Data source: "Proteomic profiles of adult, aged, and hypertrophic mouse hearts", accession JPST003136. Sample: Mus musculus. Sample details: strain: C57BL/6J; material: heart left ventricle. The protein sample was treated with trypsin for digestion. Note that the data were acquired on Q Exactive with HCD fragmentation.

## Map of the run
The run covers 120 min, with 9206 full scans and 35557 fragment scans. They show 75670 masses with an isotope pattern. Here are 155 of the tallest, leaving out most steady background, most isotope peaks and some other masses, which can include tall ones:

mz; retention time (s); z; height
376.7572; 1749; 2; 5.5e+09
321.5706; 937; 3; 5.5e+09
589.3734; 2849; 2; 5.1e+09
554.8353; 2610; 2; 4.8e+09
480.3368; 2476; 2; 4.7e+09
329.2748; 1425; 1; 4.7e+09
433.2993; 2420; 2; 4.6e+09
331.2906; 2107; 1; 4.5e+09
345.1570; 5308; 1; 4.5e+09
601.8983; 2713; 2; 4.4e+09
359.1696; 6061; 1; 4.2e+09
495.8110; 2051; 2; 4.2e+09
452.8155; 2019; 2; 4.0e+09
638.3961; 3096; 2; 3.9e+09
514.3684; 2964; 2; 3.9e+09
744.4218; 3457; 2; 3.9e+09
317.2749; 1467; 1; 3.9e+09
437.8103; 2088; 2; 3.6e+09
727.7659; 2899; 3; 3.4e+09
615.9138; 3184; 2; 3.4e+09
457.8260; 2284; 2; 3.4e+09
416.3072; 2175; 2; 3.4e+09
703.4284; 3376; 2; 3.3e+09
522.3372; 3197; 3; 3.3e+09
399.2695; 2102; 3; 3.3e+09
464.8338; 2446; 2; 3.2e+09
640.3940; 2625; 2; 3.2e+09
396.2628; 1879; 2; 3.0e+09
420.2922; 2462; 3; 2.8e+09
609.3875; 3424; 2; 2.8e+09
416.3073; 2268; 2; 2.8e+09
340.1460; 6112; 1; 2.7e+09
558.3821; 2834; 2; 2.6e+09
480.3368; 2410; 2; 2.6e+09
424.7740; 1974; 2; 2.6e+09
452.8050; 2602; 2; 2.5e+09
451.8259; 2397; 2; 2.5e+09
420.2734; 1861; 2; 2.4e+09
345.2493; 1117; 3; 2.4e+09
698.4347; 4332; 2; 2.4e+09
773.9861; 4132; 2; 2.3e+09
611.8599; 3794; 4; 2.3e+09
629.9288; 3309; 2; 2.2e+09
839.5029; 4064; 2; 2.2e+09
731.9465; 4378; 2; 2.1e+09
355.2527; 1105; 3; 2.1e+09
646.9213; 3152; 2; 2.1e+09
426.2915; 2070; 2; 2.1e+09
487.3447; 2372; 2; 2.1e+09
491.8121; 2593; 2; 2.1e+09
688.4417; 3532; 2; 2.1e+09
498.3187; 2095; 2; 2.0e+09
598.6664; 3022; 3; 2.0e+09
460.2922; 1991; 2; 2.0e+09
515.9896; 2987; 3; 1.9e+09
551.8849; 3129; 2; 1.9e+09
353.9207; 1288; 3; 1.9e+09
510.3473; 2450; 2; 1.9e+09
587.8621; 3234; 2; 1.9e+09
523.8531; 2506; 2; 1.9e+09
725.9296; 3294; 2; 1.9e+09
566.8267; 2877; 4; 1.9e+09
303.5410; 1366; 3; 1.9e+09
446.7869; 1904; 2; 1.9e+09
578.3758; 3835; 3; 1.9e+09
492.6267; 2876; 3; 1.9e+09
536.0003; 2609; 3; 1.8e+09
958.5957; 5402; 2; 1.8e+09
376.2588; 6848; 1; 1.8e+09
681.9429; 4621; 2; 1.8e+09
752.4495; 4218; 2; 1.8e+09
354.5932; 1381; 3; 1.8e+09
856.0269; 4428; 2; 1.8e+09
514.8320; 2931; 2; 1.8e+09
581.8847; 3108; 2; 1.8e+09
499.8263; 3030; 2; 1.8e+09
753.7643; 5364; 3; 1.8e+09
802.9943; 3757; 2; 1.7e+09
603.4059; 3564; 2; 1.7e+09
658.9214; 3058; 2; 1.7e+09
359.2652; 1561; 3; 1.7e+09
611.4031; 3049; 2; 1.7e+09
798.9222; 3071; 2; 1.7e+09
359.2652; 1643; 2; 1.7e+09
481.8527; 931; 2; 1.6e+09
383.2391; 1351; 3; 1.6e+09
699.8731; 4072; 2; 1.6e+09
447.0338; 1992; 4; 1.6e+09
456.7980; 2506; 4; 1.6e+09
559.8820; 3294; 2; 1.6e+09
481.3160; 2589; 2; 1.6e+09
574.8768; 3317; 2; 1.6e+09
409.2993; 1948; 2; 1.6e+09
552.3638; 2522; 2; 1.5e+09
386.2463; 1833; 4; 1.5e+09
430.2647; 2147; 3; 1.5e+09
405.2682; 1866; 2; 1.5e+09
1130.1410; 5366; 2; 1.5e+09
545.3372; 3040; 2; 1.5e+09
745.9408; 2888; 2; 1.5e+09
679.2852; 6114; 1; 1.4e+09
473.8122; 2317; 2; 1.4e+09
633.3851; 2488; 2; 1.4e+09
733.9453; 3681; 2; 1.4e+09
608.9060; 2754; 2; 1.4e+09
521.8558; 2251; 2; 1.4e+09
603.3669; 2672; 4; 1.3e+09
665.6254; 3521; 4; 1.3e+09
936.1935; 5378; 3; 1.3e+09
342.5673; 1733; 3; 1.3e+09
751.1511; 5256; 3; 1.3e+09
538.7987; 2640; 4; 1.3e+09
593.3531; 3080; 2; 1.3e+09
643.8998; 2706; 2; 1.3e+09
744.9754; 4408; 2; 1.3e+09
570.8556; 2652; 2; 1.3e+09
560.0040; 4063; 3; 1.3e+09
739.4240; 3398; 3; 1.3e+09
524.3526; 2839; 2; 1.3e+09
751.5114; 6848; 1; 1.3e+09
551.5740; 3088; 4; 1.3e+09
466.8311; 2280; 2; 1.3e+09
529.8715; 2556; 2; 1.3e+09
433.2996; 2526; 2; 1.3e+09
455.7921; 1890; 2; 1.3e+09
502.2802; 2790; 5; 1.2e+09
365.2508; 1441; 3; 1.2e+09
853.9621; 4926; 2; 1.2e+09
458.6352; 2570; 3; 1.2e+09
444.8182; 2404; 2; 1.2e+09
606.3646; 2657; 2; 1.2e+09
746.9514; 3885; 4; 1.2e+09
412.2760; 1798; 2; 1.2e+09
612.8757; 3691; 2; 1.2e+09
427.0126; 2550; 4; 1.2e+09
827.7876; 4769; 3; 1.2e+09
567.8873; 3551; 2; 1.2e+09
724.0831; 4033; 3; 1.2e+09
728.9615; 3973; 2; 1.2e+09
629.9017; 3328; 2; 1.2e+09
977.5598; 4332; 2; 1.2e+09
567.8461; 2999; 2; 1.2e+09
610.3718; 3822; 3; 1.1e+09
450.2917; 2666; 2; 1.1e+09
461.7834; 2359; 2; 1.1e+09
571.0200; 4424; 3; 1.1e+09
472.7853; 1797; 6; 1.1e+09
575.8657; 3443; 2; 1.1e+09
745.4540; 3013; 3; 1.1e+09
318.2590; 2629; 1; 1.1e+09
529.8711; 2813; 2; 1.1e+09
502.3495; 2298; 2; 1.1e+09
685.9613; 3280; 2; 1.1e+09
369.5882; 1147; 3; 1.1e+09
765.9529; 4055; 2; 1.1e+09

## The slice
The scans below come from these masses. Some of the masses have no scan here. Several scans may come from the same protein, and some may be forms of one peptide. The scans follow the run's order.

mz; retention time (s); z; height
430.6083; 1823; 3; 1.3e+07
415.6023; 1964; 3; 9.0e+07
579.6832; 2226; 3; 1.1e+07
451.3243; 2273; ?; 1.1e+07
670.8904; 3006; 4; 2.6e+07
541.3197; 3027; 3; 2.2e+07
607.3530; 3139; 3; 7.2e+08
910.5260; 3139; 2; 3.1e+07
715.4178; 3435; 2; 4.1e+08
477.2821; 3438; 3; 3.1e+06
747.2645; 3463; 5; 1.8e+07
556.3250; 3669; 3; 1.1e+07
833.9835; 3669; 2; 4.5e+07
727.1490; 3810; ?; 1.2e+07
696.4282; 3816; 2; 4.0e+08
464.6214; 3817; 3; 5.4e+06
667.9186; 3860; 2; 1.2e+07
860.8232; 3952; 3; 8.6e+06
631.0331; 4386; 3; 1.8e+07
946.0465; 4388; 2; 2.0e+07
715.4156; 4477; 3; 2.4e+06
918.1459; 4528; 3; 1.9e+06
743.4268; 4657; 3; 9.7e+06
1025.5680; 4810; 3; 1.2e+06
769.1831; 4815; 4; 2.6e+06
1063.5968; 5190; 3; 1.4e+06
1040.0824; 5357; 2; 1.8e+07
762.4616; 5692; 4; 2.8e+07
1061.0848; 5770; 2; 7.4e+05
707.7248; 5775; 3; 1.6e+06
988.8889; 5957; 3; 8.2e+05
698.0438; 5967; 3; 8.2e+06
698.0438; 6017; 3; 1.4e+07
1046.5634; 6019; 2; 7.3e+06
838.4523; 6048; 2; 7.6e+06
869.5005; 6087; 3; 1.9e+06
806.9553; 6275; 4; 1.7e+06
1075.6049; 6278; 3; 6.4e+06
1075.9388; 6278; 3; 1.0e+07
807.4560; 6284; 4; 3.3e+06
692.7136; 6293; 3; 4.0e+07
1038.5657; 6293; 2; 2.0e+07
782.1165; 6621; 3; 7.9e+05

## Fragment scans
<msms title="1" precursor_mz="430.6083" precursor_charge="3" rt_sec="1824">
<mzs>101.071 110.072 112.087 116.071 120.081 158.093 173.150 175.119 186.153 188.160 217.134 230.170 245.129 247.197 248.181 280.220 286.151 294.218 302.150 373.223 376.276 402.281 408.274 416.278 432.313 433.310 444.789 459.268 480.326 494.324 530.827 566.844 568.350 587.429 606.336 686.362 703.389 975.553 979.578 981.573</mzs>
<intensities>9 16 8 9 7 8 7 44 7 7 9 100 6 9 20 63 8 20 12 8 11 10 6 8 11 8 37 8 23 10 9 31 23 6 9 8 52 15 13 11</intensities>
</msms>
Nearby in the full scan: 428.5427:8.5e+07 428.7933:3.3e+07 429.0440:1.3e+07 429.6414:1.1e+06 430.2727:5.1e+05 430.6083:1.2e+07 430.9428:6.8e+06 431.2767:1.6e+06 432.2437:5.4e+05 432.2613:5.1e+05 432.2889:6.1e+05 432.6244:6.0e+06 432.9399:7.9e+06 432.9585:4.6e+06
Candidate: (+229.16)-K(+229.16)PFGVQR [99%]
Fragment annotation: 101.071 is imm. Q, 112.087 is imm. R-NH3, 120.081 is imm. F, 158.093 is y1-NH3, 175.119 is y1, 230.170 is tag ion, 286.151 is y2-NH3, 294.218 is b1^2, 302.150 is int(PFG), 416.278 is b3^2, 444.789 is b4^2, 459.268 is y4, 494.324 is b5^2, 587.429 is b1, 606.336 is y5, 686.362 is y6-NH3, 703.389 is y6

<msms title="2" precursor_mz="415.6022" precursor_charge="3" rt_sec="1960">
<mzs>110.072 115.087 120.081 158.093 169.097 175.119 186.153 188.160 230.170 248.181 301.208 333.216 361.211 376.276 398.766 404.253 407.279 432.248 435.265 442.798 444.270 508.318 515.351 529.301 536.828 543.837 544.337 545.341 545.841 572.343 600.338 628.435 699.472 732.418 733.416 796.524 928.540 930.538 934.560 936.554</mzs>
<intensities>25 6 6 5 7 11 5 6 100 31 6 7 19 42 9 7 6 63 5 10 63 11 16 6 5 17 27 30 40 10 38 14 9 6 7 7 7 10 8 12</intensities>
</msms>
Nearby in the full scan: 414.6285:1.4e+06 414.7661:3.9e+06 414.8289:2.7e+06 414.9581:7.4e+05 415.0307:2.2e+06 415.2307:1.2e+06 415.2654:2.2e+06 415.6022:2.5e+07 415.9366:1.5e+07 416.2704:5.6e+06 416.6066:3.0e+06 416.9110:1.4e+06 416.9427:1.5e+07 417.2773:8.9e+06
Candidate: (+229.16)-MAPALRK(+229.16) [99%]
Fragment annotation: 230.170 is tag ion, 333.216 is a1, 361.211 is b1, 376.276 is y1, 398.766 is y5-NH3^2, 404.253 is a2, 407.279 is y5^2, 432.248 is b2, 435.265 is b6^2, 442.798 is y6^2, 515.351 is y2-NH3, 529.301 is b3, 572.343 is a4, 600.338 is b4, 628.435 is y3-NH3, 699.472 is y4-NH3, 796.524 is y5-NH3

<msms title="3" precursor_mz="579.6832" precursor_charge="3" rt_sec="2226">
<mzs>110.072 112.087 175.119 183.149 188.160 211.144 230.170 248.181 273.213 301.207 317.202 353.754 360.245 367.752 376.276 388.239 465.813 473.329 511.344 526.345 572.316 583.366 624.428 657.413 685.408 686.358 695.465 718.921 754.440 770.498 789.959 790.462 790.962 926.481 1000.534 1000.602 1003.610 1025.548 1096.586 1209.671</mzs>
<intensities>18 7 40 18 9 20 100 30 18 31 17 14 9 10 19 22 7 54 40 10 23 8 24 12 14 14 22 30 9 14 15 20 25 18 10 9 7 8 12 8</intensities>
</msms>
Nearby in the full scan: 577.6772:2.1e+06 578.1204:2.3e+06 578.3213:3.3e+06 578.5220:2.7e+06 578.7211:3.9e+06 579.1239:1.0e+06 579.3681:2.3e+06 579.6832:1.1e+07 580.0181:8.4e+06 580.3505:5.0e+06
Candidate: (+229.16)-APIIAVTRNPQTAR [99%]
Fragment annotation: 112.087 is imm. R-NH3, 175.119 is y1, 230.170 is tag ion, 273.213 is a1, 301.207 is b1, 511.344 is b3, 526.345 is b8^2, 572.316 is y5, 583.366 is b9^2, 624.428 is b4, 686.358 is y6, 695.465 is b5, 718.921 is y13^2, 926.481 is y8-NH3, 1025.548 is y9-NH3, 1096.586 is y10-NH3, 1209.671 is y11-NH3

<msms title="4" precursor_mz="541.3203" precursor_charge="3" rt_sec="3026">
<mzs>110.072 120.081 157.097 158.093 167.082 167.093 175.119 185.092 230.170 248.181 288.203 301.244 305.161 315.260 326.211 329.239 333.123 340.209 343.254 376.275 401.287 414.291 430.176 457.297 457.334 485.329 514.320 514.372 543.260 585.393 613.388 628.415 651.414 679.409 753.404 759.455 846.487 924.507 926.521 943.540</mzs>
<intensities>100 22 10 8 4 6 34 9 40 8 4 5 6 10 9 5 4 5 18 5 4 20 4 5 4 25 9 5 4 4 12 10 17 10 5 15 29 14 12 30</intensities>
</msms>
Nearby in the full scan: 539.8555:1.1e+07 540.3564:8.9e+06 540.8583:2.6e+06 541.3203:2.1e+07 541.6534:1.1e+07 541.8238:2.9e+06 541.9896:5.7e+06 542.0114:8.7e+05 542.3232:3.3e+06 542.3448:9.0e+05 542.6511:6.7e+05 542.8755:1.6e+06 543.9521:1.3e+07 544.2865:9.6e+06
Candidate: (+229.16)-IAAGHPSMNLLLR [99%]
Fragment annotation: 110.072 is imm. H, 157.097 is int(PS-CO), 158.093 is y1-NH3, 167.082 is int(PS-H2O), 175.119 is y1, 185.092 is int(PS), 230.170 is tag ion, 288.203 is y2, 315.260 is a1, 333.123 is int(SMN), 340.209 is b5^2, 343.254 is b1, 401.287 is y3, 414.291 is b2, 430.176 is int(PSMN), 457.334 is a3, 485.329 is b3, 514.372 is y4, 543.260 is int(PSMNL), 628.415 is y5, 651.414 is a5, 679.409 is b5, 759.455 is y6, 846.487 is y7, 926.521 is y8-NH3, 943.540 is y8

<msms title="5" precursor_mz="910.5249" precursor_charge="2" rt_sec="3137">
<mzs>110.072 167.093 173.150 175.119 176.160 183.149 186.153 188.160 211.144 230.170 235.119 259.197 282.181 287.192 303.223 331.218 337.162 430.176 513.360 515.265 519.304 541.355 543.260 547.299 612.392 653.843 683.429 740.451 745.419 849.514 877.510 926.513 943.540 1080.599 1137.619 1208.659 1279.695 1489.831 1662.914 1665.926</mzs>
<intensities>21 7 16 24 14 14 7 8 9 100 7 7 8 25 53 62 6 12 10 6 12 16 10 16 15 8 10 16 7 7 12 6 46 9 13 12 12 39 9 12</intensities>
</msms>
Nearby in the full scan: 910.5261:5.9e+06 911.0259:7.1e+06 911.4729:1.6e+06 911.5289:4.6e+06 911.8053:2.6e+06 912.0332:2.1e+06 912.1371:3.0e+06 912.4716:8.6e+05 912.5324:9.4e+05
Compared with scan 4, the neutral mass is about 198.10 Da heavier. Shared peaks include that scan's y1 and y8. Moved by the same mass: that scan's b1 to 541.355 (b3 here), b2 to 612.392 (b4 here), b3 to 683.429 (b5 here), b5 to 877.510 (b7 here).
Candidate: (+229.16)-TPIAAGHPSMNLLLR [99%]
Fragment annotation: 110.072 is imm. H, 175.119 is y1, 183.149 is int(PI-CO), 211.144 is int(PI), 230.170 is tag ion, 235.119 is int(HP), 282.181 is int(PIA), 303.223 is a1, 331.218 is b1, 337.162 is int(AAGH), 430.176 is int(PSMN), 513.360 is a3, 541.355 is b3, 543.260 is int(PSMNL), 547.299 is int(PIAAGH), 612.392 is b4, 653.843 is b11^2, 683.429 is b5, 740.451 is b6, 745.419 is y14^2, 849.514 is a7, 877.510 is b7, 926.513 is y8-NH3, 943.540 is y8, 1080.599 is y9, 1137.619 is y10, 1208.659 is y11, 1279.695 is y12, 1489.831 is y14

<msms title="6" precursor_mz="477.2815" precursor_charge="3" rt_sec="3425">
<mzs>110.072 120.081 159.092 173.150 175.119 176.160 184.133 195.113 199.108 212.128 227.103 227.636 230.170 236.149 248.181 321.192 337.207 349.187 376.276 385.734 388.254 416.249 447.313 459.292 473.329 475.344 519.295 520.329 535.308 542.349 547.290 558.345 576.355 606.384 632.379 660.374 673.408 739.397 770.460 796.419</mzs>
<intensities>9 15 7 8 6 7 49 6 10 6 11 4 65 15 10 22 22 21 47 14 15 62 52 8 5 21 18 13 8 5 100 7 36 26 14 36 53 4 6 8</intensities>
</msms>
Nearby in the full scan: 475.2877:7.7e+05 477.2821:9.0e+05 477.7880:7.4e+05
Candidate: (+229.16)-WMIPPEAK(+229.16) [99%]
Fragment annotation: 159.092 is imm. W, 195.113 is int(PP), 199.108 is int(PE-CO), 227.103 is int(PE), 230.170 is tag ion, 337.207 is y4^2, 376.276 is y1, 385.734 is y5^2, 388.254 is a1, 416.249 is b1, 447.313 is y2, 519.295 is a2, 547.290 is b2, 558.345 is y3-H2O, 576.355 is y3, 632.379 is a3, 660.374 is b3, 673.408 is y4, 770.460 is y5

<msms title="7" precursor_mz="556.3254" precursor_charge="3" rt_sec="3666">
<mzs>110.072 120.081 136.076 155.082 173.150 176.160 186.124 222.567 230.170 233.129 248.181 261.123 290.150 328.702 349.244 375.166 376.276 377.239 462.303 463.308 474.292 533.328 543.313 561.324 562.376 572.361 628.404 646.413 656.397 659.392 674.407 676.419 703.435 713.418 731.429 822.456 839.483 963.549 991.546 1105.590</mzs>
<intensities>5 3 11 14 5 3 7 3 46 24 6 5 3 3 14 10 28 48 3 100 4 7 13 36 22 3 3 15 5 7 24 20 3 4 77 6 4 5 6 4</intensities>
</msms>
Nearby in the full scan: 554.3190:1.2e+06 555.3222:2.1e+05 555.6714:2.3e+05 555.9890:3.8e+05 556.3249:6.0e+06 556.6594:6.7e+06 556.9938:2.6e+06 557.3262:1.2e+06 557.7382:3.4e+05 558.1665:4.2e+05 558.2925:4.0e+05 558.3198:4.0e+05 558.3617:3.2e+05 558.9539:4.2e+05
Candidate: (+229.16)-FPSLGPYNVSK(+229.16) [99%]
Fragment annotation: 120.081 is imm. F, 136.076 is imm. Y, 155.082 is int(GP), 230.170 is tag ion, 233.129 is int(PY-CO), 261.123 is int(PY), 349.244 is a1, 375.166 is int(PYN), 376.276 is y1, 377.239 is b1, 463.308 is y2, 474.292 is b2, 533.328 is a3, 543.313 is b3-H2O, 561.324 is b3, 562.376 is y3, 646.413 is a4, 656.397 is b4-H2O, 659.392 is y4-NH3, 674.407 is b4, 676.419 is y4, 703.435 is a5, 713.418 is b5-H2O, 731.429 is b5, 822.456 is y5-NH3, 839.483 is y5, 963.549 is a7, 991.546 is b7, 1105.590 is b8

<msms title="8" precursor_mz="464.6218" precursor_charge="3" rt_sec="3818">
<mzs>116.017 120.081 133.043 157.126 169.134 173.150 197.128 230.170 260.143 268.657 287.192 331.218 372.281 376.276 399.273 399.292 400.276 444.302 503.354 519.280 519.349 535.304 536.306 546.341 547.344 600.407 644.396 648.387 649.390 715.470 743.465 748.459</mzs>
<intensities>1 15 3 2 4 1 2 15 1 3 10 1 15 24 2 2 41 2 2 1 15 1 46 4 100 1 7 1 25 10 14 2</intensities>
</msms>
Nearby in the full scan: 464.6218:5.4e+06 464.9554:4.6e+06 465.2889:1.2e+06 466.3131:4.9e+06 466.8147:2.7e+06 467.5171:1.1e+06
Candidate: (+229.16)-GIFPVLC(+57.02)K(+229.16) [99%]
Fragment annotation: 120.081 is imm. F, 133.043 is imm. C(cam), 169.134 is int(PV-CO), 197.128 is int(PV), 230.170 is tag ion, 260.143 is y2-NH3^2, 268.657 is y2^2, 287.192 is b1, 372.281 is a2, 376.276 is y1, 400.276 is b2, 519.280 is y2-NH3, 519.349 is a3, 536.306 is y2, 547.344 is b3, 644.396 is b4, 649.390 is y3, 715.470 is a5, 743.465 is b5, 748.459 is y4

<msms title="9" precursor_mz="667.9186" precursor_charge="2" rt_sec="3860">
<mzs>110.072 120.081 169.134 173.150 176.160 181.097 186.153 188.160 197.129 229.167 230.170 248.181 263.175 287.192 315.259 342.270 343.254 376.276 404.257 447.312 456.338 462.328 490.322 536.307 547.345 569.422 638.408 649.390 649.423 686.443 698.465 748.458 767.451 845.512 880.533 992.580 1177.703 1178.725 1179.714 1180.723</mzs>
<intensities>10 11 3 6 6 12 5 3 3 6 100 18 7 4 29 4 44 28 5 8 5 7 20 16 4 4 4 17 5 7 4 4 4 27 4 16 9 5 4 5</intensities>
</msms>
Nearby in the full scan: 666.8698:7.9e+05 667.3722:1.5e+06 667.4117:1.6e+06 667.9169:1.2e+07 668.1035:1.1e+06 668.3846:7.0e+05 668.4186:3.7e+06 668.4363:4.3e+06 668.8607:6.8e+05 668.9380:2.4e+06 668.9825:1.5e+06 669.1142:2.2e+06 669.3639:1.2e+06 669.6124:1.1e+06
Compared with scan 8, this peptide measures about 57.02 Da lighter. The peaks in common include scan 8's y1, y2, y3 and y4. Moved by the same mass: scan 8's b2 to 343.254 (b1 here), b3 to 490.322 (b2 here), b5 to 686.443 (b4 here).
Candidate: (+229.16)-IFPVLC(+57.02)K(+229.16) [99%]
Fragment annotation: 120.081 is imm. F, 169.134 is int(PV-CO), 197.129 is int(PV), 230.170 is tag ion, 315.259 is a1, 343.254 is b1, 376.276 is y1, 462.328 is a2, 490.322 is b2, 536.307 is y2, 649.390 is y3, 686.443 is b4, 748.458 is y4, 845.512 is y5, 992.580 is y6

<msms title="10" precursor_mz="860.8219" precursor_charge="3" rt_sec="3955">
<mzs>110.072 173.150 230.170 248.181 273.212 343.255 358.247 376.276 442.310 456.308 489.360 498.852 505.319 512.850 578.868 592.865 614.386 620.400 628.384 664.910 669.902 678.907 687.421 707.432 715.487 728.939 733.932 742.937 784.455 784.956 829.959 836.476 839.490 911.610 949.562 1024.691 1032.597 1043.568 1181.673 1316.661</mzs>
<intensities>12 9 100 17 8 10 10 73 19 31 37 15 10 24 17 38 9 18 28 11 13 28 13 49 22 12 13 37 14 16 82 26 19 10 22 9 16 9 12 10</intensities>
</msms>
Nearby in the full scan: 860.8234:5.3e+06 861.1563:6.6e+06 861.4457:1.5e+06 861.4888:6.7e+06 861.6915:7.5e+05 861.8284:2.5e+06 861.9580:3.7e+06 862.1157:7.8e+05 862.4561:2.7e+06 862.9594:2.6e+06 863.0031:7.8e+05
Candidate: (+229.16)-AGK(+229.16)PVIC(+57.02)ATQM(+15.99)LESMIK(+229.16) [99%]
Fragment annotation: 230.170 is tag ion, 273.212 is a1, 358.247 is b3^2, 376.276 is y1, 456.308 is b5^2, 489.360 is y2, 512.850 is b6^2, 592.865 is b7^2, 620.400 is y3, 628.384 is b8^2, 669.902 is b9-H2O^2, 678.907 is b9^2, 707.432 is y4, 715.487 is b3, 733.932 is b10-H2O^2, 742.937 is b10^2, 836.476 is y5, 839.490 is prec-CH4SO^3, 911.610 is b5, 949.562 is y6, 1024.691 is b6, 1032.597 is y7-CH4SO

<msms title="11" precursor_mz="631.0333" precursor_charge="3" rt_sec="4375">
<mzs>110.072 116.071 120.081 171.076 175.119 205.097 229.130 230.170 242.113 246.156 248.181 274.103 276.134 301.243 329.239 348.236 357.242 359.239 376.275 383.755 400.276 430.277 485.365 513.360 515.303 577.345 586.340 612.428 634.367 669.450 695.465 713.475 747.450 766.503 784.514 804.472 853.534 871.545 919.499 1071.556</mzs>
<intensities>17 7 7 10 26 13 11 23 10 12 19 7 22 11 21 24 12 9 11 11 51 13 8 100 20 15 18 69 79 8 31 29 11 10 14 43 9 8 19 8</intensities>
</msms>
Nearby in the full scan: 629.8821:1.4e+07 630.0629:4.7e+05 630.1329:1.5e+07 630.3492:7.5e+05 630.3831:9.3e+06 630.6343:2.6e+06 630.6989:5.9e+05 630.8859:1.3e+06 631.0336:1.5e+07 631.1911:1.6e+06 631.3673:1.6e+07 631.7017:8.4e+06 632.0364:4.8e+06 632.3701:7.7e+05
Candidate: (+229.16)-VALVTASTDGIGFAIAR [99%]
Fragment annotation: 120.081 is imm. F, 175.119 is y1, 205.097 is int(GF), 229.130 is y2-NH3, 230.170 is tag ion, 246.156 is y2, 274.103 is int(TDG), 276.134 is int(GFA), 301.243 is a1, 329.239 is b1, 359.239 is y3, 400.276 is b2, 430.277 is y4, 485.365 is a3, 513.360 is b3, 577.345 is y5, 612.428 is b4, 634.367 is y6, 695.465 is b5-H2O, 713.475 is b5, 747.450 is y7, 766.503 is b6-H2O, 784.514 is b6, 804.472 is y8, 853.534 is b7-H2O, 871.545 is b7, 919.499 is y9

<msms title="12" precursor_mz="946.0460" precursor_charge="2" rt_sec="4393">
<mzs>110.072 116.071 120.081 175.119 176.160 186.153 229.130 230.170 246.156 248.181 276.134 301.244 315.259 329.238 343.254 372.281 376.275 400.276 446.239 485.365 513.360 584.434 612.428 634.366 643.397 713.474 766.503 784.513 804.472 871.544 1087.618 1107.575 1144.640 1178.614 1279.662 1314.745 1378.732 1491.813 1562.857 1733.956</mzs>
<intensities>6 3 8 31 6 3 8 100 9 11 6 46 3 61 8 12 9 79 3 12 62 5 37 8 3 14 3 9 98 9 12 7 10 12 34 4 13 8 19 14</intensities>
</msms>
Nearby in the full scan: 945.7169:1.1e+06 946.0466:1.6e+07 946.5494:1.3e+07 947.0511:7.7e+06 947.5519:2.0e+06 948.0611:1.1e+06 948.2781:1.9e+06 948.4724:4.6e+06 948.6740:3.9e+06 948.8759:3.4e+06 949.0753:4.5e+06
The same neutral mass as scan 11, in a different charge state and at about the same time. The peaks in common include that scan's b4, b5, b6, b7, y1, y2, y6 and y8.
Candidate: (+229.16)-VALVTASTDGIGFAIAR [99%]
Fragment annotation: 120.081 is imm. F, 175.119 is y1, 229.130 is y2-NH3, 230.170 is tag ion, 246.156 is y2, 276.134 is int(GFA), 301.244 is a1, 329.238 is b1, 372.281 is a2, 400.276 is b2, 485.365 is a3, 513.360 is b3, 584.434 is a4, 612.428 is b4, 634.366 is y6, 713.474 is b5, 766.503 is b6-H2O, 784.513 is b6, 804.472 is y8, 871.544 is b7, 1087.618 is b9, 1107.575 is y11, 1144.640 is b10, 1178.614 is y12, 1279.662 is y13, 1314.745 is b12, 1378.732 is y14, 1491.813 is y15, 1562.857 is y16

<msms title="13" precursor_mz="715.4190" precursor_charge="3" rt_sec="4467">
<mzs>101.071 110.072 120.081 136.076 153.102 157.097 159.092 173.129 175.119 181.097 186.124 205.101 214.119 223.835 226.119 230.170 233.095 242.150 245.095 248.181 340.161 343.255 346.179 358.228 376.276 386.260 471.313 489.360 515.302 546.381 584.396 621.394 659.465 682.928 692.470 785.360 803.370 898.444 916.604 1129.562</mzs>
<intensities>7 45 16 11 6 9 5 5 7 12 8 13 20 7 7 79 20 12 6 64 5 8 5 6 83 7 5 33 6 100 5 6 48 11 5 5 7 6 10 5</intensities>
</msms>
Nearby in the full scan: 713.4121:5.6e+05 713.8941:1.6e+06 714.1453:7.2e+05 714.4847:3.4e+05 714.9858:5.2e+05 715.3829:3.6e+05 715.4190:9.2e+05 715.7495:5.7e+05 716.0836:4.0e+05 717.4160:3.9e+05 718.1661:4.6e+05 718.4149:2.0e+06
Candidate: TMIQQGGSIVNVGSIIGLK(+229.16) [99%]
Fragment annotation: 101.071 is imm. Q, 157.097 is int(VG), 186.124 is int(VN-CO), 205.101 is a2, 214.119 is int(VN), 230.170 is tag ion, 233.095 is b2, 242.150 is int(IQ), 346.179 is b3, 376.276 is y1, 489.360 is y2, 546.381 is y3, 659.465 is y4, 785.360 is b8-H2O, 803.370 is b8, 898.444 is b9-H2O, 916.604 is y7, 1129.562 is b11

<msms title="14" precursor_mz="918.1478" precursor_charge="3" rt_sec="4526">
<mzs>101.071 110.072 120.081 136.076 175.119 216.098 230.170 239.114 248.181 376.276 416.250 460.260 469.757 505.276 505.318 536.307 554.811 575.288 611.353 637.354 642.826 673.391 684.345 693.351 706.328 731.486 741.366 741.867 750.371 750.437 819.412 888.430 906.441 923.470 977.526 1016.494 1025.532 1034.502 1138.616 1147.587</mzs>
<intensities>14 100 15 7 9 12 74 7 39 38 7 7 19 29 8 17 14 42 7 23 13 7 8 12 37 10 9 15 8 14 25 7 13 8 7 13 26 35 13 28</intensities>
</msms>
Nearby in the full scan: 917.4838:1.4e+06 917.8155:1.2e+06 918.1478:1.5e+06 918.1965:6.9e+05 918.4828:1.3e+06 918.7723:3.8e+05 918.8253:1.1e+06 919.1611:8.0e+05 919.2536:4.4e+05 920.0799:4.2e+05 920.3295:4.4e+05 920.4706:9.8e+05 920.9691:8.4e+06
Candidate: (+229.16)-TEDMISQLHTNLLGSMLTC(+57.02)K(+229.16) selected as M+2 [95%]
Fragment annotation: 101.071 is imm. Q, 110.072 is imm. H, 216.098 is int(SQ), 230.170 is tag ion, 239.114 is int(HT), 376.276 is y1, 460.260 is b2, 536.307 is y2, 575.288 is b3, 637.354 is y3, 642.826 is b9^2, 684.345 is b10-H2O^2, 693.351 is b10^2, 706.328 is b4, 741.366 is b11-H2O^2, 741.867 is b11-H2O^2 iso1, 750.371 is b11^2, 750.437 is y4, 819.412 is b5, 888.430 is b6-H2O, 906.441 is b6, 1016.494 is b7-H2O, 1025.532 is y7, 1034.502 is b7, 1138.616 is y8, 1147.587 is b8

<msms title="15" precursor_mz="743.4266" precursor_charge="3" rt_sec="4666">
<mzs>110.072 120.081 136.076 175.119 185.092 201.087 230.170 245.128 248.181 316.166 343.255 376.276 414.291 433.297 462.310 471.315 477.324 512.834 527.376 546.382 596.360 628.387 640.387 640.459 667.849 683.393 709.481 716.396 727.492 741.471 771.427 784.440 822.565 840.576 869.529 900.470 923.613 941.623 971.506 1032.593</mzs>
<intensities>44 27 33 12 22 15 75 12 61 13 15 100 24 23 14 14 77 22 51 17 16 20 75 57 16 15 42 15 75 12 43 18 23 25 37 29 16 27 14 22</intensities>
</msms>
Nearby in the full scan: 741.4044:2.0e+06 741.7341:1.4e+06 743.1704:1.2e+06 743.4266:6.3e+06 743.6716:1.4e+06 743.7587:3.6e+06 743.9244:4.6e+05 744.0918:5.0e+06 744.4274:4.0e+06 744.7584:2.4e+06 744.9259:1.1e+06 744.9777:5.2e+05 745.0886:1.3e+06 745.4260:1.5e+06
Candidate: (+229.16)-LALLSLTTGGTAEMYTK(+229.16) [99%]
Fragment annotation: 136.076 is imm. Y, 201.087 is int(AE), 230.170 is tag ion, 343.255 is b1, 376.276 is y1, 414.291 is b2, 477.324 is y2, 527.376 is b3, 640.387 is y3, 640.459 is b4, 709.481 is b5-H2O, 727.492 is b5, 771.427 is y4, 822.565 is b6-H2O, 840.576 is b6, 900.470 is y5, 923.613 is b7-H2O, 941.623 is b7, 971.506 is y6
Looks chimeric with: (+229.16)-VLEGLQYPFAVTSYGK(+229.16), charge 3, m/z 744.09; its peaks: 433.297 is y2, 596.360 is y3, 628.387 is b4, 683.393 is y4, 741.471 is b5, 784.440 is y5, 869.529 is b6, 1032.593 is b7

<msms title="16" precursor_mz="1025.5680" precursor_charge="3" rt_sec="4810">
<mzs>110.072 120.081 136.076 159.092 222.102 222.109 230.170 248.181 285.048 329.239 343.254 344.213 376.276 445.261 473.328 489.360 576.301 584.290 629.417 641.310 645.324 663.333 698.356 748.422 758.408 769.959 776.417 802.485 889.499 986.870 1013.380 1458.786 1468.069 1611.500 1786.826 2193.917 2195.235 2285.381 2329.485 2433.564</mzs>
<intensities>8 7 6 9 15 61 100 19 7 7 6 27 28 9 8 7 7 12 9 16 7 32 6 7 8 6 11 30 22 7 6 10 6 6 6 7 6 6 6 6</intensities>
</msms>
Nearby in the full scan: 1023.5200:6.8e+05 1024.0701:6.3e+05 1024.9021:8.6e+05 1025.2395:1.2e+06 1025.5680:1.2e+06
Candidate: (+229.16)-NTMSLLAAN(+0.98)NLLAGLRGEAMPSELK(+229.16) selected as M+1 [40%]; alternatively (+229.16)-NTMSLLAANN(+0.98)LLAGLRGEAMPSELK(+229.16) selected as M+1 [30%]; alternatively (+229.16)-NTMSLLAANNLLAGLRGEAMPSELK(+229.16) selected as M+2 [20%]
The extra dalton could be deamidation or an isotope peak.
Fragment annotation, assuming the first: 230.170 is tag ion, 344.213 is b1, 376.276 is y1, 445.261 is b2, 489.360 is y2, 576.301 is b3, 645.324 is b4-H2O, 663.333 is b4, 748.422 is a5, 758.408 is b5-H2O, 776.417 is b5, 802.485 is y5, 889.499 is b6

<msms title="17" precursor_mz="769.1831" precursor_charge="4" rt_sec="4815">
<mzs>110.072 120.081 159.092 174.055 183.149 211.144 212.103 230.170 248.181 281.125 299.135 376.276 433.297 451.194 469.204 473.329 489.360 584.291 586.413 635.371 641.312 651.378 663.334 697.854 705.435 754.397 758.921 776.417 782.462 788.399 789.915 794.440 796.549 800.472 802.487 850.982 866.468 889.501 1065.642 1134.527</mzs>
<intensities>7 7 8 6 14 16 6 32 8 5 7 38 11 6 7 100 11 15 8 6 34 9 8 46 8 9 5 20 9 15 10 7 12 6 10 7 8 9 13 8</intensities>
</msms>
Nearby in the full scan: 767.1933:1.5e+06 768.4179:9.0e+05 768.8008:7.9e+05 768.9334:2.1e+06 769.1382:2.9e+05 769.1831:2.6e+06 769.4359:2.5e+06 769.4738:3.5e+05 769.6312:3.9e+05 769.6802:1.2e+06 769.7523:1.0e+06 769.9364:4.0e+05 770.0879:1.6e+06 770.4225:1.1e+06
Candidate: unknown

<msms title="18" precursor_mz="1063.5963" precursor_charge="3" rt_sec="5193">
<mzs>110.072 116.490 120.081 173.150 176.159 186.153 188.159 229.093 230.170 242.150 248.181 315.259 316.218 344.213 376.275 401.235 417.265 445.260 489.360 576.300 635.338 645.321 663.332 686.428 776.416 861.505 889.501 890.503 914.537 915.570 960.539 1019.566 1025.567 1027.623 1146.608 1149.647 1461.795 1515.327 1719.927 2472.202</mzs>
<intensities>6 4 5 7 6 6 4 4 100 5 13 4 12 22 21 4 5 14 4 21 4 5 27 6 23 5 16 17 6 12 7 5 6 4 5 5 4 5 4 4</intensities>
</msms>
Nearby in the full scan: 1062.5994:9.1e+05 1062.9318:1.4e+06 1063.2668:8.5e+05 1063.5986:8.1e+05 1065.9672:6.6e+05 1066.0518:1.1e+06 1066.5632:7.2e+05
Candidate: (+229.16)-NTMSLLAAN(+0.98)NLLAGLRGEAMPSELK(+229.16)L selected as M+2 [85%]
Fragment annotation: 230.170 is tag ion, 242.150 is int(LAG), 316.218 is a1, 344.213 is b1, 417.265 is a2, 445.260 is b2, 489.360 is y2, 576.300 is b3, 635.338 is a4, 645.321 is b4-H2O, 663.332 is b4, 776.416 is b5, 861.505 is a6, 889.501 is b6, 890.503 is b6 iso1, 915.570 is y6, 960.539 is b7, 1146.608 is b9, 1149.647 is y20^2

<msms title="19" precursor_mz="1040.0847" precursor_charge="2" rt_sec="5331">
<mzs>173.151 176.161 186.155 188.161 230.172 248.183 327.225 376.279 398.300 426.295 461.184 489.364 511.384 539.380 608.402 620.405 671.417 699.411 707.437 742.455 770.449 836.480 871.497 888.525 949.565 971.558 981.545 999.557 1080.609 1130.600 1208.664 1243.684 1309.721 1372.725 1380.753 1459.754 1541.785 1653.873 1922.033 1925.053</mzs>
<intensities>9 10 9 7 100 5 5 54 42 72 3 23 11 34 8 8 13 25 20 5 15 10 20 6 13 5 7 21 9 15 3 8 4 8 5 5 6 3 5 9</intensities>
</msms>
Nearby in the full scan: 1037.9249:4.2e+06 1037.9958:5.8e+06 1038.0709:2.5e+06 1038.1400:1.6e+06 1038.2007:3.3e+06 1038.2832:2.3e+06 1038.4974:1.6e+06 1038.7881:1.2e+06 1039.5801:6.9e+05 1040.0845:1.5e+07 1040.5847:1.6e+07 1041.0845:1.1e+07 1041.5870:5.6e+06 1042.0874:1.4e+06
Relative to scan 10, the neutral mass is about 501.29 Da lighter. The peaks in common include that scan's y1, y2, y3, y4, y5 and y6.
Candidate: (+229.16)-PVIC(+57.02)ATQMLESMIK(+229.16) [90%]
Fragment annotation: 230.172 is tag ion, 327.225 is b1, 376.279 is y1, 398.300 is a2, 426.295 is b2, 461.184 is int(C(+57.02)ATQ), 489.364 is y2, 511.384 is a3, 539.380 is b3, 620.405 is y3, 671.417 is a4, 699.411 is b4, 707.437 is y4, 742.455 is a5, 770.449 is b5, 836.480 is y5, 871.497 is b6, 949.565 is y6, 971.558 is a7, 981.545 is b7-H2O, 999.557 is b7, 1080.609 is y7, 1130.600 is b8, 1208.664 is y8, 1243.684 is b9, 1309.721 is y9, 1372.725 is b10, 1380.753 is y10, 1459.754 is b11, 1653.873 is y12

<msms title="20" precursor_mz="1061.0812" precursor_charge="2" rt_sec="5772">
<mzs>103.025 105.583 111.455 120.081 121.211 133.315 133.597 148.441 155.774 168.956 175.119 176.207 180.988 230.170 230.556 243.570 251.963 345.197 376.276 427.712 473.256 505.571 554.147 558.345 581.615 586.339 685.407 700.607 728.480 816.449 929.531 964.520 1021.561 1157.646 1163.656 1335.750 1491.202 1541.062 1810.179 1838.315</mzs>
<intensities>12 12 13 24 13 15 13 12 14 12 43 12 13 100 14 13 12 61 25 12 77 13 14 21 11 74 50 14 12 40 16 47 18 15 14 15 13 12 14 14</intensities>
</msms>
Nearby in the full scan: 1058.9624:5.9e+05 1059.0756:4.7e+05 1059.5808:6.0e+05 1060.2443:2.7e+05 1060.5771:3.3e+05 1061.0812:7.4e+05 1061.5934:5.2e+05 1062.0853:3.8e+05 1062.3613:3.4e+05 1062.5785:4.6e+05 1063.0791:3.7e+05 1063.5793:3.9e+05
Candidate: (+229.16)-DQLVMLLDQINSTFVR [99%]
Fragment annotation: 120.081 is imm. F, 175.119 is y1, 230.170 is tag ion, 345.197 is b1, 473.256 is b2, 558.345 is a3, 586.339 is b3, 685.407 is b4, 816.449 is b5, 929.531 is b6, 964.520 is y8, 1157.646 is b8

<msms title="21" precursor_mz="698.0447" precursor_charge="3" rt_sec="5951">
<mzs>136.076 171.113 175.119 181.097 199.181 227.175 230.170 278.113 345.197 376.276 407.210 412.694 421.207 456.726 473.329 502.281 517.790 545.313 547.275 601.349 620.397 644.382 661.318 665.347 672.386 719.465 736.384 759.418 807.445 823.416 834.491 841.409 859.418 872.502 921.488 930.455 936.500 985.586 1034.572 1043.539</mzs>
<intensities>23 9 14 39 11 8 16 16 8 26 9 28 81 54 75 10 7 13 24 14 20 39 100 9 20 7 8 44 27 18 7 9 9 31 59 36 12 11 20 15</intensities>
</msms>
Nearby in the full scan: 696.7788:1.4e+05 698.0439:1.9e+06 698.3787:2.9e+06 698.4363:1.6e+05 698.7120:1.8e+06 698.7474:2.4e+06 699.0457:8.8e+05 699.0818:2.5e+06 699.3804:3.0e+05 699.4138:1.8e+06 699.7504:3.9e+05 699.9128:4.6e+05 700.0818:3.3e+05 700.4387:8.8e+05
Candidate: (+229.16)-DMANPTALLLSAVMM(+15.99)LR [55%]; alternatively (+229.16)-DMANPTALLLSAVM(+15.99)MLR [45%]
The fragments leave the site open.
Fragment annotation, assuming the first: 175.119 is y1, 230.170 is tag ion, 345.197 is b1, 502.281 is y4-CH4SO, 547.275 is b3, 601.349 is y5-CH4SO, 661.318 is b4, 665.347 is y5, 672.386 is y6-CH4SO, 736.384 is y6, 759.418 is y7-CH4SO, 823.416 is y7, 841.409 is b6-H2O, 859.418 is b6, 872.502 is y8-CH4SO, 930.455 is b7, 936.500 is y8, 985.586 is y9-CH4SO, 1043.539 is b8
Looks chimeric with: (+229.16)-DLSVYNLLLDVFPK(+229.16), charge 3, m/z 698.75; its peaks: 376.276 is y1, 473.329 is y2, 545.313 is b3, 620.397 is y3, 644.382 is b4, 719.465 is y4, 807.445 is b5, 834.491 is y5, 921.488 is b6, 1034.572 is b7

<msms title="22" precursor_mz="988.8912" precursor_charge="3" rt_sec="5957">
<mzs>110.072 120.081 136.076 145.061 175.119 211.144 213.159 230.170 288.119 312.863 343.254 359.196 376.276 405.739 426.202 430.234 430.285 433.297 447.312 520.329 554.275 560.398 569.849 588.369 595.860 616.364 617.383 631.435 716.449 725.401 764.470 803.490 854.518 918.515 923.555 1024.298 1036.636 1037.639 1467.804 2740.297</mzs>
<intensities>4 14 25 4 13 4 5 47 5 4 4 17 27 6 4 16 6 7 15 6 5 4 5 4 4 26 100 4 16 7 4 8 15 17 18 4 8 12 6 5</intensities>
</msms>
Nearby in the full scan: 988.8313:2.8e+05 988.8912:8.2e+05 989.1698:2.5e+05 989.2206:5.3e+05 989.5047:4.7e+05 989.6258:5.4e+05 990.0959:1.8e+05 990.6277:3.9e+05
Candidate: (+229.16)-LSWPPLLTADSGYYVLELVPSGK(+229.16) selected as M+1 [99%]
Fragment annotation: 136.076 is imm. Y, 145.061 is int(SG), 211.144 is int(PL), 213.159 is int(VL), 230.170 is tag ion, 288.119 is int(TAD), 343.254 is b1, 376.276 is y1, 426.202 is int(YYV), 430.285 is b2, 433.297 is y2, 520.329 is y3, 588.369 is a3, 616.364 is b3, 617.383 is y4, 716.449 is y5, 923.555 is b6, 1036.636 is b7, 1037.639 is b7 iso1, 1467.804 is b12

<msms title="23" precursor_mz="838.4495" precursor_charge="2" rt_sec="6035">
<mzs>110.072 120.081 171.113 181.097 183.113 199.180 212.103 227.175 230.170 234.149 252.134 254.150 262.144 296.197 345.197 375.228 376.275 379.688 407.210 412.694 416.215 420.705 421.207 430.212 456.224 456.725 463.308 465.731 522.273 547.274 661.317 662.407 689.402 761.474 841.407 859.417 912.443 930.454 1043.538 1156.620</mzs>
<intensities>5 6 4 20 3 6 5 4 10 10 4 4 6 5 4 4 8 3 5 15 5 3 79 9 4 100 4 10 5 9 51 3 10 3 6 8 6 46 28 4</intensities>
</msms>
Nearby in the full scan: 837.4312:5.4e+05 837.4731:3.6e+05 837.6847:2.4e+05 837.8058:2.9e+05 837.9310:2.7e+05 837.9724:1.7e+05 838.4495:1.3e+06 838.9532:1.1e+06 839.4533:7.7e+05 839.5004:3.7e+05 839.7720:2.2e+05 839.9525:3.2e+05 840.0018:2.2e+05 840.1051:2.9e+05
Candidate: (+229.16)-DMANPTALLLSAVM [99%]
Fragment annotation: 230.170 is tag ion, 345.197 is b1, 547.274 is b3, 661.317 is b4, 841.407 is b6-H2O, 859.417 is b6, 912.443 is b7-H2O, 930.454 is b7, 1043.538 is b8, 1156.620 is b9

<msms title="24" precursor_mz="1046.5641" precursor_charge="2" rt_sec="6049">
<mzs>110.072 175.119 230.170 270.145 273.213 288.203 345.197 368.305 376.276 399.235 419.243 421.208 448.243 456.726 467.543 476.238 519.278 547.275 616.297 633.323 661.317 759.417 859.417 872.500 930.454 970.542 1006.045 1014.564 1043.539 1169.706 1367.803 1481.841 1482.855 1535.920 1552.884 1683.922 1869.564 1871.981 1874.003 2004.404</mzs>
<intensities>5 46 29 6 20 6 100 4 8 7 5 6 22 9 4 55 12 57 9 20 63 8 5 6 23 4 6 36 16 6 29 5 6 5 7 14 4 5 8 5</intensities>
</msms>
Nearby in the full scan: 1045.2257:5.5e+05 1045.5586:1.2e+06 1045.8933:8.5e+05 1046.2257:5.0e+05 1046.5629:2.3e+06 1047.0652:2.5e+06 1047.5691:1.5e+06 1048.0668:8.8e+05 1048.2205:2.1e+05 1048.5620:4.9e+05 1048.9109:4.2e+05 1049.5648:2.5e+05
Compared with scan 23, this peptide measures about 416.23 Da heavier. Shared peaks include scan 23's b1, b3, b4, b6, b7 and b8.
Candidate: (+229.16)-DMANPTALLLSAVM(+15.99)MLR [95%]
Fragment annotation: 175.119 is y1, 230.170 is tag ion, 270.145 is int(PTA), 288.203 is y2, 345.197 is b1, 419.243 is y3, 448.243 is a2, 476.238 is b2, 519.278 is a3, 547.275 is b3, 633.323 is a4, 661.317 is b4, 759.417 is y7-CH4SO, 859.417 is b6, 872.500 is y8-CH4SO, 930.454 is b7, 1014.564 is prec-CH4SO^2, 1043.539 is b8, 1169.706 is y11-CH4SO, 1367.803 is y13-CH4SO, 1481.841 is y14-CH4SO, 1482.855 is y14-CH4SO iso1, 1552.884 is y15-CH4SO, 1683.922 is y16-CH4SO

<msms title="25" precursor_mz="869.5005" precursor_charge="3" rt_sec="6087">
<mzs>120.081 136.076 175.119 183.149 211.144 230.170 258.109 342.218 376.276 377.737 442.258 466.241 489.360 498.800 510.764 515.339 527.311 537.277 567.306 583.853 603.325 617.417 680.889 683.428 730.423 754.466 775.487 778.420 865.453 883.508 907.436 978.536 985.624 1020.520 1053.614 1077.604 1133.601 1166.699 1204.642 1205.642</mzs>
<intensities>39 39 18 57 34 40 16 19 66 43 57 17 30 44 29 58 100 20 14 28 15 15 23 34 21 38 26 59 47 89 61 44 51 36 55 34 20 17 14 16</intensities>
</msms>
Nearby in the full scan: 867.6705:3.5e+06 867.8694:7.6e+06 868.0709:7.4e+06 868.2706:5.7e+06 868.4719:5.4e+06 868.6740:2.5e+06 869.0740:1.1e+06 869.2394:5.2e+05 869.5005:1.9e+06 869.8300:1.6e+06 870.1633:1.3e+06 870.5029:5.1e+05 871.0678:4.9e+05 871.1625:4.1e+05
Candidate: (+229.16)-TALPAAELGLYSLVLSGALAYAGR [99%]
Fragment annotation: 136.076 is imm. Y, 175.119 is y1, 230.170 is tag ion, 466.241 is y4, 515.339 is b3, 537.277 is y5, 683.428 is b5, 754.466 is b6, 778.420 is y8, 865.453 is y9, 883.508 is b7, 978.536 is y10, 1053.614 is b9, 1077.604 is y11, 1166.699 is b10

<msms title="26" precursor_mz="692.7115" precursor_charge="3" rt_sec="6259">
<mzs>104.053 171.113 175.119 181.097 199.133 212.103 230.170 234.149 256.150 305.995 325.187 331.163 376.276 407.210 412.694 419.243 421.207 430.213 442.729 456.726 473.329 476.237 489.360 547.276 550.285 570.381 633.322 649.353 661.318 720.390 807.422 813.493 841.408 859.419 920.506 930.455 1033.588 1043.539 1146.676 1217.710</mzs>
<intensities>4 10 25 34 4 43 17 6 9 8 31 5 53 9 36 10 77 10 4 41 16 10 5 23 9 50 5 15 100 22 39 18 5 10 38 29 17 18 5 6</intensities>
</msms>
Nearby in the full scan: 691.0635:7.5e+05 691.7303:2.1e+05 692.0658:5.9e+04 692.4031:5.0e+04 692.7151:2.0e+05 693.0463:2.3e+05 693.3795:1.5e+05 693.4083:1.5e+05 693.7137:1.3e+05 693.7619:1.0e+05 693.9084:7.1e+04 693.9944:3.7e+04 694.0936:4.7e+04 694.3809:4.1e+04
Compared with scan 24, this peptide measures about 16.00 Da lighter. Recurring here: scan 24's b2, b3, b4, b6, b7, b8, y1 and y3.
Candidate: (+229.16)-DMANPTALLLSAVMMLR [99%]
Fragment annotation: 104.053 is imm. M, 171.113 is int(AV), 175.119 is y1, 212.103 is int(NP), 230.170 is tag ion, 419.243 is y3, 476.237 is b2, 547.276 is b3, 550.285 is y4, 633.322 is a4, 649.353 is y5, 661.318 is b4, 720.390 is y6, 807.422 is y7, 841.408 is b6-H2O, 859.419 is b6, 920.506 is y8, 930.455 is b7, 1033.588 is y9, 1043.539 is b8, 1146.676 is y10, 1217.710 is y11

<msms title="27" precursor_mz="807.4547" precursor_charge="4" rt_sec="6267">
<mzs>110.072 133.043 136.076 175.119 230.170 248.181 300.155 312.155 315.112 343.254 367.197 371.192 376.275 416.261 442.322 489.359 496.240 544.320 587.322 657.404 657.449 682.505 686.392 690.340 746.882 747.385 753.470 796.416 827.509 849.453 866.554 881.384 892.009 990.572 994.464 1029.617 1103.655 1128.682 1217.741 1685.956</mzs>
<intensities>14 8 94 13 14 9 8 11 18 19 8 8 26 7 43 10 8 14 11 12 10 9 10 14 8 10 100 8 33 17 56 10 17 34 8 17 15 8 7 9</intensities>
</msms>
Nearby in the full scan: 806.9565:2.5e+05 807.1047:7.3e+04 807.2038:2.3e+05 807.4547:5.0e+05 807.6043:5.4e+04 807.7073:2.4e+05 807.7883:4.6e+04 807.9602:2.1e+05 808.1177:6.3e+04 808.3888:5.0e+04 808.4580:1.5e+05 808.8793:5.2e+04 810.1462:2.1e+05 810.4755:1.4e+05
Candidate: (+229.16)-IVPVDIYVPGC(+57.02)PPTAEALLYGILQLQR selected as M+2 [99%]
Fragment annotation: 133.043 is imm. C(cam), 136.076 is imm. Y, 175.119 is y1, 230.170 is tag ion, 312.155 is int(PVD), 315.112 is int(PGC(+57.02)), 343.254 is b1, 367.197 is int(PPTA), 416.261 is y3, 442.322 is b2, 496.240 is int(PPTAE), 544.320 is y4, 657.404 is y5, 753.470 is b5, 827.509 is y7, 866.554 is b6, 892.009 is y16^2, 990.572 is y8, 1029.617 is b7, 1103.655 is y9, 1128.682 is b8, 1685.956 is y15

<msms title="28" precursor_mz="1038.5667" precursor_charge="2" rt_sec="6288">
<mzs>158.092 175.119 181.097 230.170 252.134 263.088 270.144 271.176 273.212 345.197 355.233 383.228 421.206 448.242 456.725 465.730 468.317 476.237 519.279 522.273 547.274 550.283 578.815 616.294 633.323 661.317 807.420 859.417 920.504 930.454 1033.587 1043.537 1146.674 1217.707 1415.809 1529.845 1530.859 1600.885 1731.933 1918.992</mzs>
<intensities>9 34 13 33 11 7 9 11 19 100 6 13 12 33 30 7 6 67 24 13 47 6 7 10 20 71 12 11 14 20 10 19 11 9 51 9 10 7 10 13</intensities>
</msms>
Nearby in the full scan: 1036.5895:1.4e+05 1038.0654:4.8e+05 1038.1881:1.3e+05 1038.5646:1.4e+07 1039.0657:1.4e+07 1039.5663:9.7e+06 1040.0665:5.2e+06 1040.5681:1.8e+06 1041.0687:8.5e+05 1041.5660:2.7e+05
The same neutral mass as scan 26, at another charge and at about the same time. Recurring here: scan 26's b8, y1, y4, y7, y8, y9, y10 and y11.
Candidate: (+229.16)-DMANPTALLLSAVMMLR [99%]
Fragment annotation: 158.092 is y1-NH3, 175.119 is y1, 230.170 is tag ion, 252.134 is int(PTA-H2O), 263.088 is int(MM), 270.144 is int(PTA), 271.176 is y2-NH3, 345.197 is b1, 383.228 is int(PTAL), 448.242 is a2, 476.237 is b2, 519.279 is a3, 547.274 is b3, 550.283 is y4, 633.323 is a4, 661.317 is b4, 807.420 is y7, 859.417 is b6, 920.504 is y8, 930.454 is b7, 1033.587 is y9, 1043.537 is b8, 1146.674 is y10, 1217.707 is y11, 1415.809 is y13, 1529.845 is y14, 1530.859 is y14 iso1, 1600.885 is y15, 1731.933 is y16

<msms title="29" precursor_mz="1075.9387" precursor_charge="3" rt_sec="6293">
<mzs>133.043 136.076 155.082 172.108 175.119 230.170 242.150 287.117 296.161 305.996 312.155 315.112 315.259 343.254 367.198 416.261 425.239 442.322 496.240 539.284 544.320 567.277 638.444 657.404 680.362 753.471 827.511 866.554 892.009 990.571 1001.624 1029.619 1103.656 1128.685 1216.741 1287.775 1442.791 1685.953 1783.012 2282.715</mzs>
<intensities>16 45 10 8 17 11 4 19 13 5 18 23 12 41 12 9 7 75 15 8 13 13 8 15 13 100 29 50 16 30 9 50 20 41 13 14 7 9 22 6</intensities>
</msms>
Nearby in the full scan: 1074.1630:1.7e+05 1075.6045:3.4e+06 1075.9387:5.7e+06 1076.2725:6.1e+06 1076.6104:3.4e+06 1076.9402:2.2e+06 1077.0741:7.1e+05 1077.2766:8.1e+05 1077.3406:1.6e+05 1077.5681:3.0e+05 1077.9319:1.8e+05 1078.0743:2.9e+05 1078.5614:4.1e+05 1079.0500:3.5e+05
Candidate: (+229.16)-IVPVDIYVPGC(+57.02)PPTAEALLYGILQLQR selected as M+1 [99%]
Fragment annotation: 133.043 is imm. C(cam), 136.076 is imm. Y, 155.082 is int(PG), 175.119 is y1, 230.170 is tag ion, 242.150 is int(LQ), 296.161 is int(PPT), 312.155 is int(PVD), 315.112 is int(PGC(+57.02)), 315.259 is a1, 343.254 is b1, 367.198 is int(PPTA), 416.261 is y3, 425.239 is int(PVDI), 442.322 is b2, 496.240 is int(PPTAE), 544.320 is y4, 567.277 is int(PPTAEA), 638.444 is b4, 657.404 is y5, 753.471 is b5, 827.511 is y7, 866.554 is b6, 892.009 is y16^2, 990.571 is y8, 1001.624 is a7, 1029.619 is b7, 1103.656 is y9, 1128.685 is b8, 1216.741 is y10, 1287.775 is y11, 1442.791 is b11, 1685.953 is y15, 1783.012 is y16

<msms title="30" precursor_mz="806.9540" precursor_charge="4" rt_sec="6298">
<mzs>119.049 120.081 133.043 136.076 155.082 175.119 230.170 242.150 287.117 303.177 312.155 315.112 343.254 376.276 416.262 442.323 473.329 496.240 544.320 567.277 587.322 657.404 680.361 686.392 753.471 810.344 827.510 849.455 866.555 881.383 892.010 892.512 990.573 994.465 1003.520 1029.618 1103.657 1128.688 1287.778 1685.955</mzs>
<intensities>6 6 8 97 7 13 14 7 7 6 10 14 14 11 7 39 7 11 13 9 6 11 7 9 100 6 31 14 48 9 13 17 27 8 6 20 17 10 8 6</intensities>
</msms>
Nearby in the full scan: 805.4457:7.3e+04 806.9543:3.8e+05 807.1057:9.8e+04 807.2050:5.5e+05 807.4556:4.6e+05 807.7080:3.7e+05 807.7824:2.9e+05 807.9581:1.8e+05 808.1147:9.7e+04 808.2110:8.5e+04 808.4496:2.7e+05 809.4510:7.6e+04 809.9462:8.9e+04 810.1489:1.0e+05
Candidate: (+229.16)-IVPVDIYVPGC(+57.02)PPTAEALLYGILQLQR [99%]
Fragment annotation: 133.043 is imm. C(cam), 136.076 is imm. Y, 155.082 is int(PG), 175.119 is y1, 230.170 is tag ion, 242.150 is int(LQ), 303.177 is y2, 312.155 is int(PVD), 315.112 is int(PGC(+57.02)), 343.254 is b1, 416.262 is y3, 442.323 is b2, 496.240 is int(PPTAE), 544.320 is y4, 567.277 is int(PPTAEA), 657.404 is y5, 753.471 is b5, 827.510 is y7, 866.555 is b6, 892.010 is y16^2, 892.512 is y16^2 iso1, 990.573 is y8, 1029.618 is b7, 1103.657 is y9, 1128.688 is b8, 1287.778 is y11, 1685.955 is y15

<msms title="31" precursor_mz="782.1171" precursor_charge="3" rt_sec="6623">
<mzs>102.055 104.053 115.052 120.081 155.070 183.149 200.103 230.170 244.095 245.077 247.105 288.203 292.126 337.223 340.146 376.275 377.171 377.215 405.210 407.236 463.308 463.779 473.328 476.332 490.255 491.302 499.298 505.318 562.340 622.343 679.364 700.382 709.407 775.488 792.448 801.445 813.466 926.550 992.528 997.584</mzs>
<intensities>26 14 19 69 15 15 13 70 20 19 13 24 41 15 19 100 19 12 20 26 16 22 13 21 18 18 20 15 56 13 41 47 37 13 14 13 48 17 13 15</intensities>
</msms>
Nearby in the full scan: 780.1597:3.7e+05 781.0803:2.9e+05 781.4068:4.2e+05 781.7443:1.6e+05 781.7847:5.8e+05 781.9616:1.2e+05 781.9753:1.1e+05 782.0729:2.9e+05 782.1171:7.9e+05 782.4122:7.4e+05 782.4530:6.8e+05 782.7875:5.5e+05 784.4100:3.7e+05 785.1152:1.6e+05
Candidate: (+229.16)-GALDNLLAQLIAELGMDK(+229.16) selected as M+1 [98%]
Fragment annotation: 102.055 is imm. E, 104.053 is imm. M, 230.170 is tag ion, 376.275 is y1, 491.302 is y2, 622.343 is y3, 679.364 is y4, 700.382 is b5, 792.448 is y5, 813.466 is b6, 926.550 is b7, 992.528 is y7, 997.584 is b8

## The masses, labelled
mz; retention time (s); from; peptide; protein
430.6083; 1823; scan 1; (+229.16)-K(+229.16)PFGVQR; Grhpr
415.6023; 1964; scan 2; (+229.16)-MAPALRK(+229.16); Ndufs7
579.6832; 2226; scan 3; (+229.16)-APIIAVTRNPQTAR; Pkm
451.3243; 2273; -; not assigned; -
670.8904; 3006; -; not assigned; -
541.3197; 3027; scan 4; (+229.16)-IAAGHPSMNLLLR; Idh3a
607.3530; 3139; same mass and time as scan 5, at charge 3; (+229.16)-TPIAAGHPSMNLLLR; Idh3a
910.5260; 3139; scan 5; (+229.16)-TPIAAGHPSMNLLLR; Idh3a
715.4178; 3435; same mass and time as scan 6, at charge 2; (+229.16)-WMIPPEAK(+229.16); Idh3a
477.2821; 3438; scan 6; (+229.16)-WMIPPEAK(+229.16); Idh3a
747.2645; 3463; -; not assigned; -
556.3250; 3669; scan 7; (+229.16)-FPSLGPYNVSK(+229.16); Dhrs4
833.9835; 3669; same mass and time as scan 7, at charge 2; (+229.16)-FPSLGPYNVSK(+229.16); Dhrs4
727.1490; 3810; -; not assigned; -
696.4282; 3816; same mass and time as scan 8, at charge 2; (+229.16)-GIFPVLC(+57.02)K(+229.16); Pkm
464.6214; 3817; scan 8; (+229.16)-GIFPVLC(+57.02)K(+229.16); Pkm
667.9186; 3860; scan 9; (+229.16)-IFPVLC(+57.02)K(+229.16); Pkm
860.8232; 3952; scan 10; (+229.16)-AGK(+229.16)PVIC(+57.02)ATQM(+15.99)LESMIK(+229.16); Pkm
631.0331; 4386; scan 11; (+229.16)-VALVTASTDGIGFAIAR; Dhrs4
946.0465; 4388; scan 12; (+229.16)-VALVTASTDGIGFAIAR; Dhrs4
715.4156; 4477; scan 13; TMIQQGGSIVNVGSIIGLK(+229.16); Cbr4
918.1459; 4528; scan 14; (+229.16)-TEDMISQLHTNLLGSMLTC(+57.02)K(+229.16) selected as M+2; Cbr4
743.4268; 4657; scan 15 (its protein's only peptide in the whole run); (+229.16)-LALLSLTTGGTAEMYTK(+229.16); Nqo2 (rests on one peptide)
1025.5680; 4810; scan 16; (+229.16)-NTMSLLAAN(+0.98)NLLAGLRGEAMPSELK(+229.16) selected as M+1 (uncertain); Grhpr
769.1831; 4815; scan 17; not assigned; -
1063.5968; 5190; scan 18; (+229.16)-NTMSLLAAN(+0.98)NLLAGLRGEAMPSELK(+229.16)L selected as M+2; Grhpr
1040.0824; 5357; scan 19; (+229.16)-PVIC(+57.02)ATQMLESMIK(+229.16); Pkm
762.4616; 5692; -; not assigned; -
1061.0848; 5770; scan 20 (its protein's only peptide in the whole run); (+229.16)-DQLVMLLDQINSTFVR; Ubr4 (rests on one peptide)
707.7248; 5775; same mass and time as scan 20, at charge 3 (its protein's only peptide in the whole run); (+229.16)-DQLVMLLDQINSTFVR; Ubr4 (rests on one peptide)
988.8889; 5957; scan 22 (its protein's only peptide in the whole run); (+229.16)-LSWPPLLTADSGYYVLELVPSGK(+229.16) selected as M+1; Vwa1 (rests on one peptide)
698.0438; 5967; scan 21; (+229.16)-DMANPTALLLSAVMM(+15.99)LR (site uncertain); Idh3a
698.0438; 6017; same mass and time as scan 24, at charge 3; (+229.16)-DMANPTALLLSAVM(+15.99)MLR; Idh3a
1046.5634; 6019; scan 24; (+229.16)-DMANPTALLLSAVM(+15.99)MLR; Idh3a
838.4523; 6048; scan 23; (+229.16)-DMANPTALLLSAVM; Idh3a
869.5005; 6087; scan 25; (+229.16)-TALPAAELGLYSLVLSGALAYAGR; Hhatl
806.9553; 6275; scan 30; (+229.16)-IVPVDIYVPGC(+57.02)PPTAEALLYGILQLQR; Ndufs7
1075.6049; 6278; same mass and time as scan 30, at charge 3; (+229.16)-IVPVDIYVPGC(+57.02)PPTAEALLYGILQLQR; Ndufs7
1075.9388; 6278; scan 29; (+229.16)-IVPVDIYVPGC(+57.02)PPTAEALLYGILQLQR selected as M+1; Ndufs7
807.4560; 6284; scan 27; (+229.16)-IVPVDIYVPGC(+57.02)PPTAEALLYGILQLQR selected as M+2; Ndufs7
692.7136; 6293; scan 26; (+229.16)-DMANPTALLLSAVMMLR; Idh3a
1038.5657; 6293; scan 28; (+229.16)-DMANPTALLLSAVMMLR; Idh3a
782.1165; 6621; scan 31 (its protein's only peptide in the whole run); (+229.16)-GALDNLLAQLIAELGMDK(+229.16) selected as M+1; Ubr4 (rests on one peptide)

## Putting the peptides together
- Scans 1, 16 and 18: 3 peptides of Glyoxylate reductase/hydroxypyruvate reductase (Grhpr, Q91Z53). These scans cover residues 173-179 and 303-328 of its 328 residues.
- Scans 2, 27, 29 and 30: 2 peptides of NADH dehydrogenase [ubiquinone] iron-sulfur protein 7, mitochondrial (Ndufs7, Q9DC70). These scans cover residues 141-147 and 184-210 of its 224 residues.
- Scans 3, 8, 9, 10 and 19: 5 peptides of Pyruvate kinase PKM (Pkm, P52480). These scans cover residues 320-336, 448-461 and 468-475 of its 531 residues.
- Scans 4, 5, 6, 21, 23, 24, 26 and 28: 5 peptides of Isocitrate dehydrogenase [NAD] subunit alpha, mitochondrial (Idh3a, Q9D6R2). These scans cover residues 78-85, 101-115 and 300-316 of its 366 residues.
- Scans 7, 11 and 12: 2 peptides of Dehydrogenase/reductase SDR family member 4 (Dhrs4, Q99LB2). These scans cover residues 35-51 and 177-187 of its 279 residues.
- Scans 13 and 14: 2 peptides of 3-oxoacyl-[acyl-carrier-protein] reductase (Cbr4, Q91VT4). These scans cover residues 97-116 and 121-139 of its 236 residues.
- Scans 20 and 31: 2 peptides of E3 ubiquitin-protein ligase UBR4 (Ubr4, A2AN08). These scans cover residues 3016-3033 and 4589-4604 of its 5180 residues.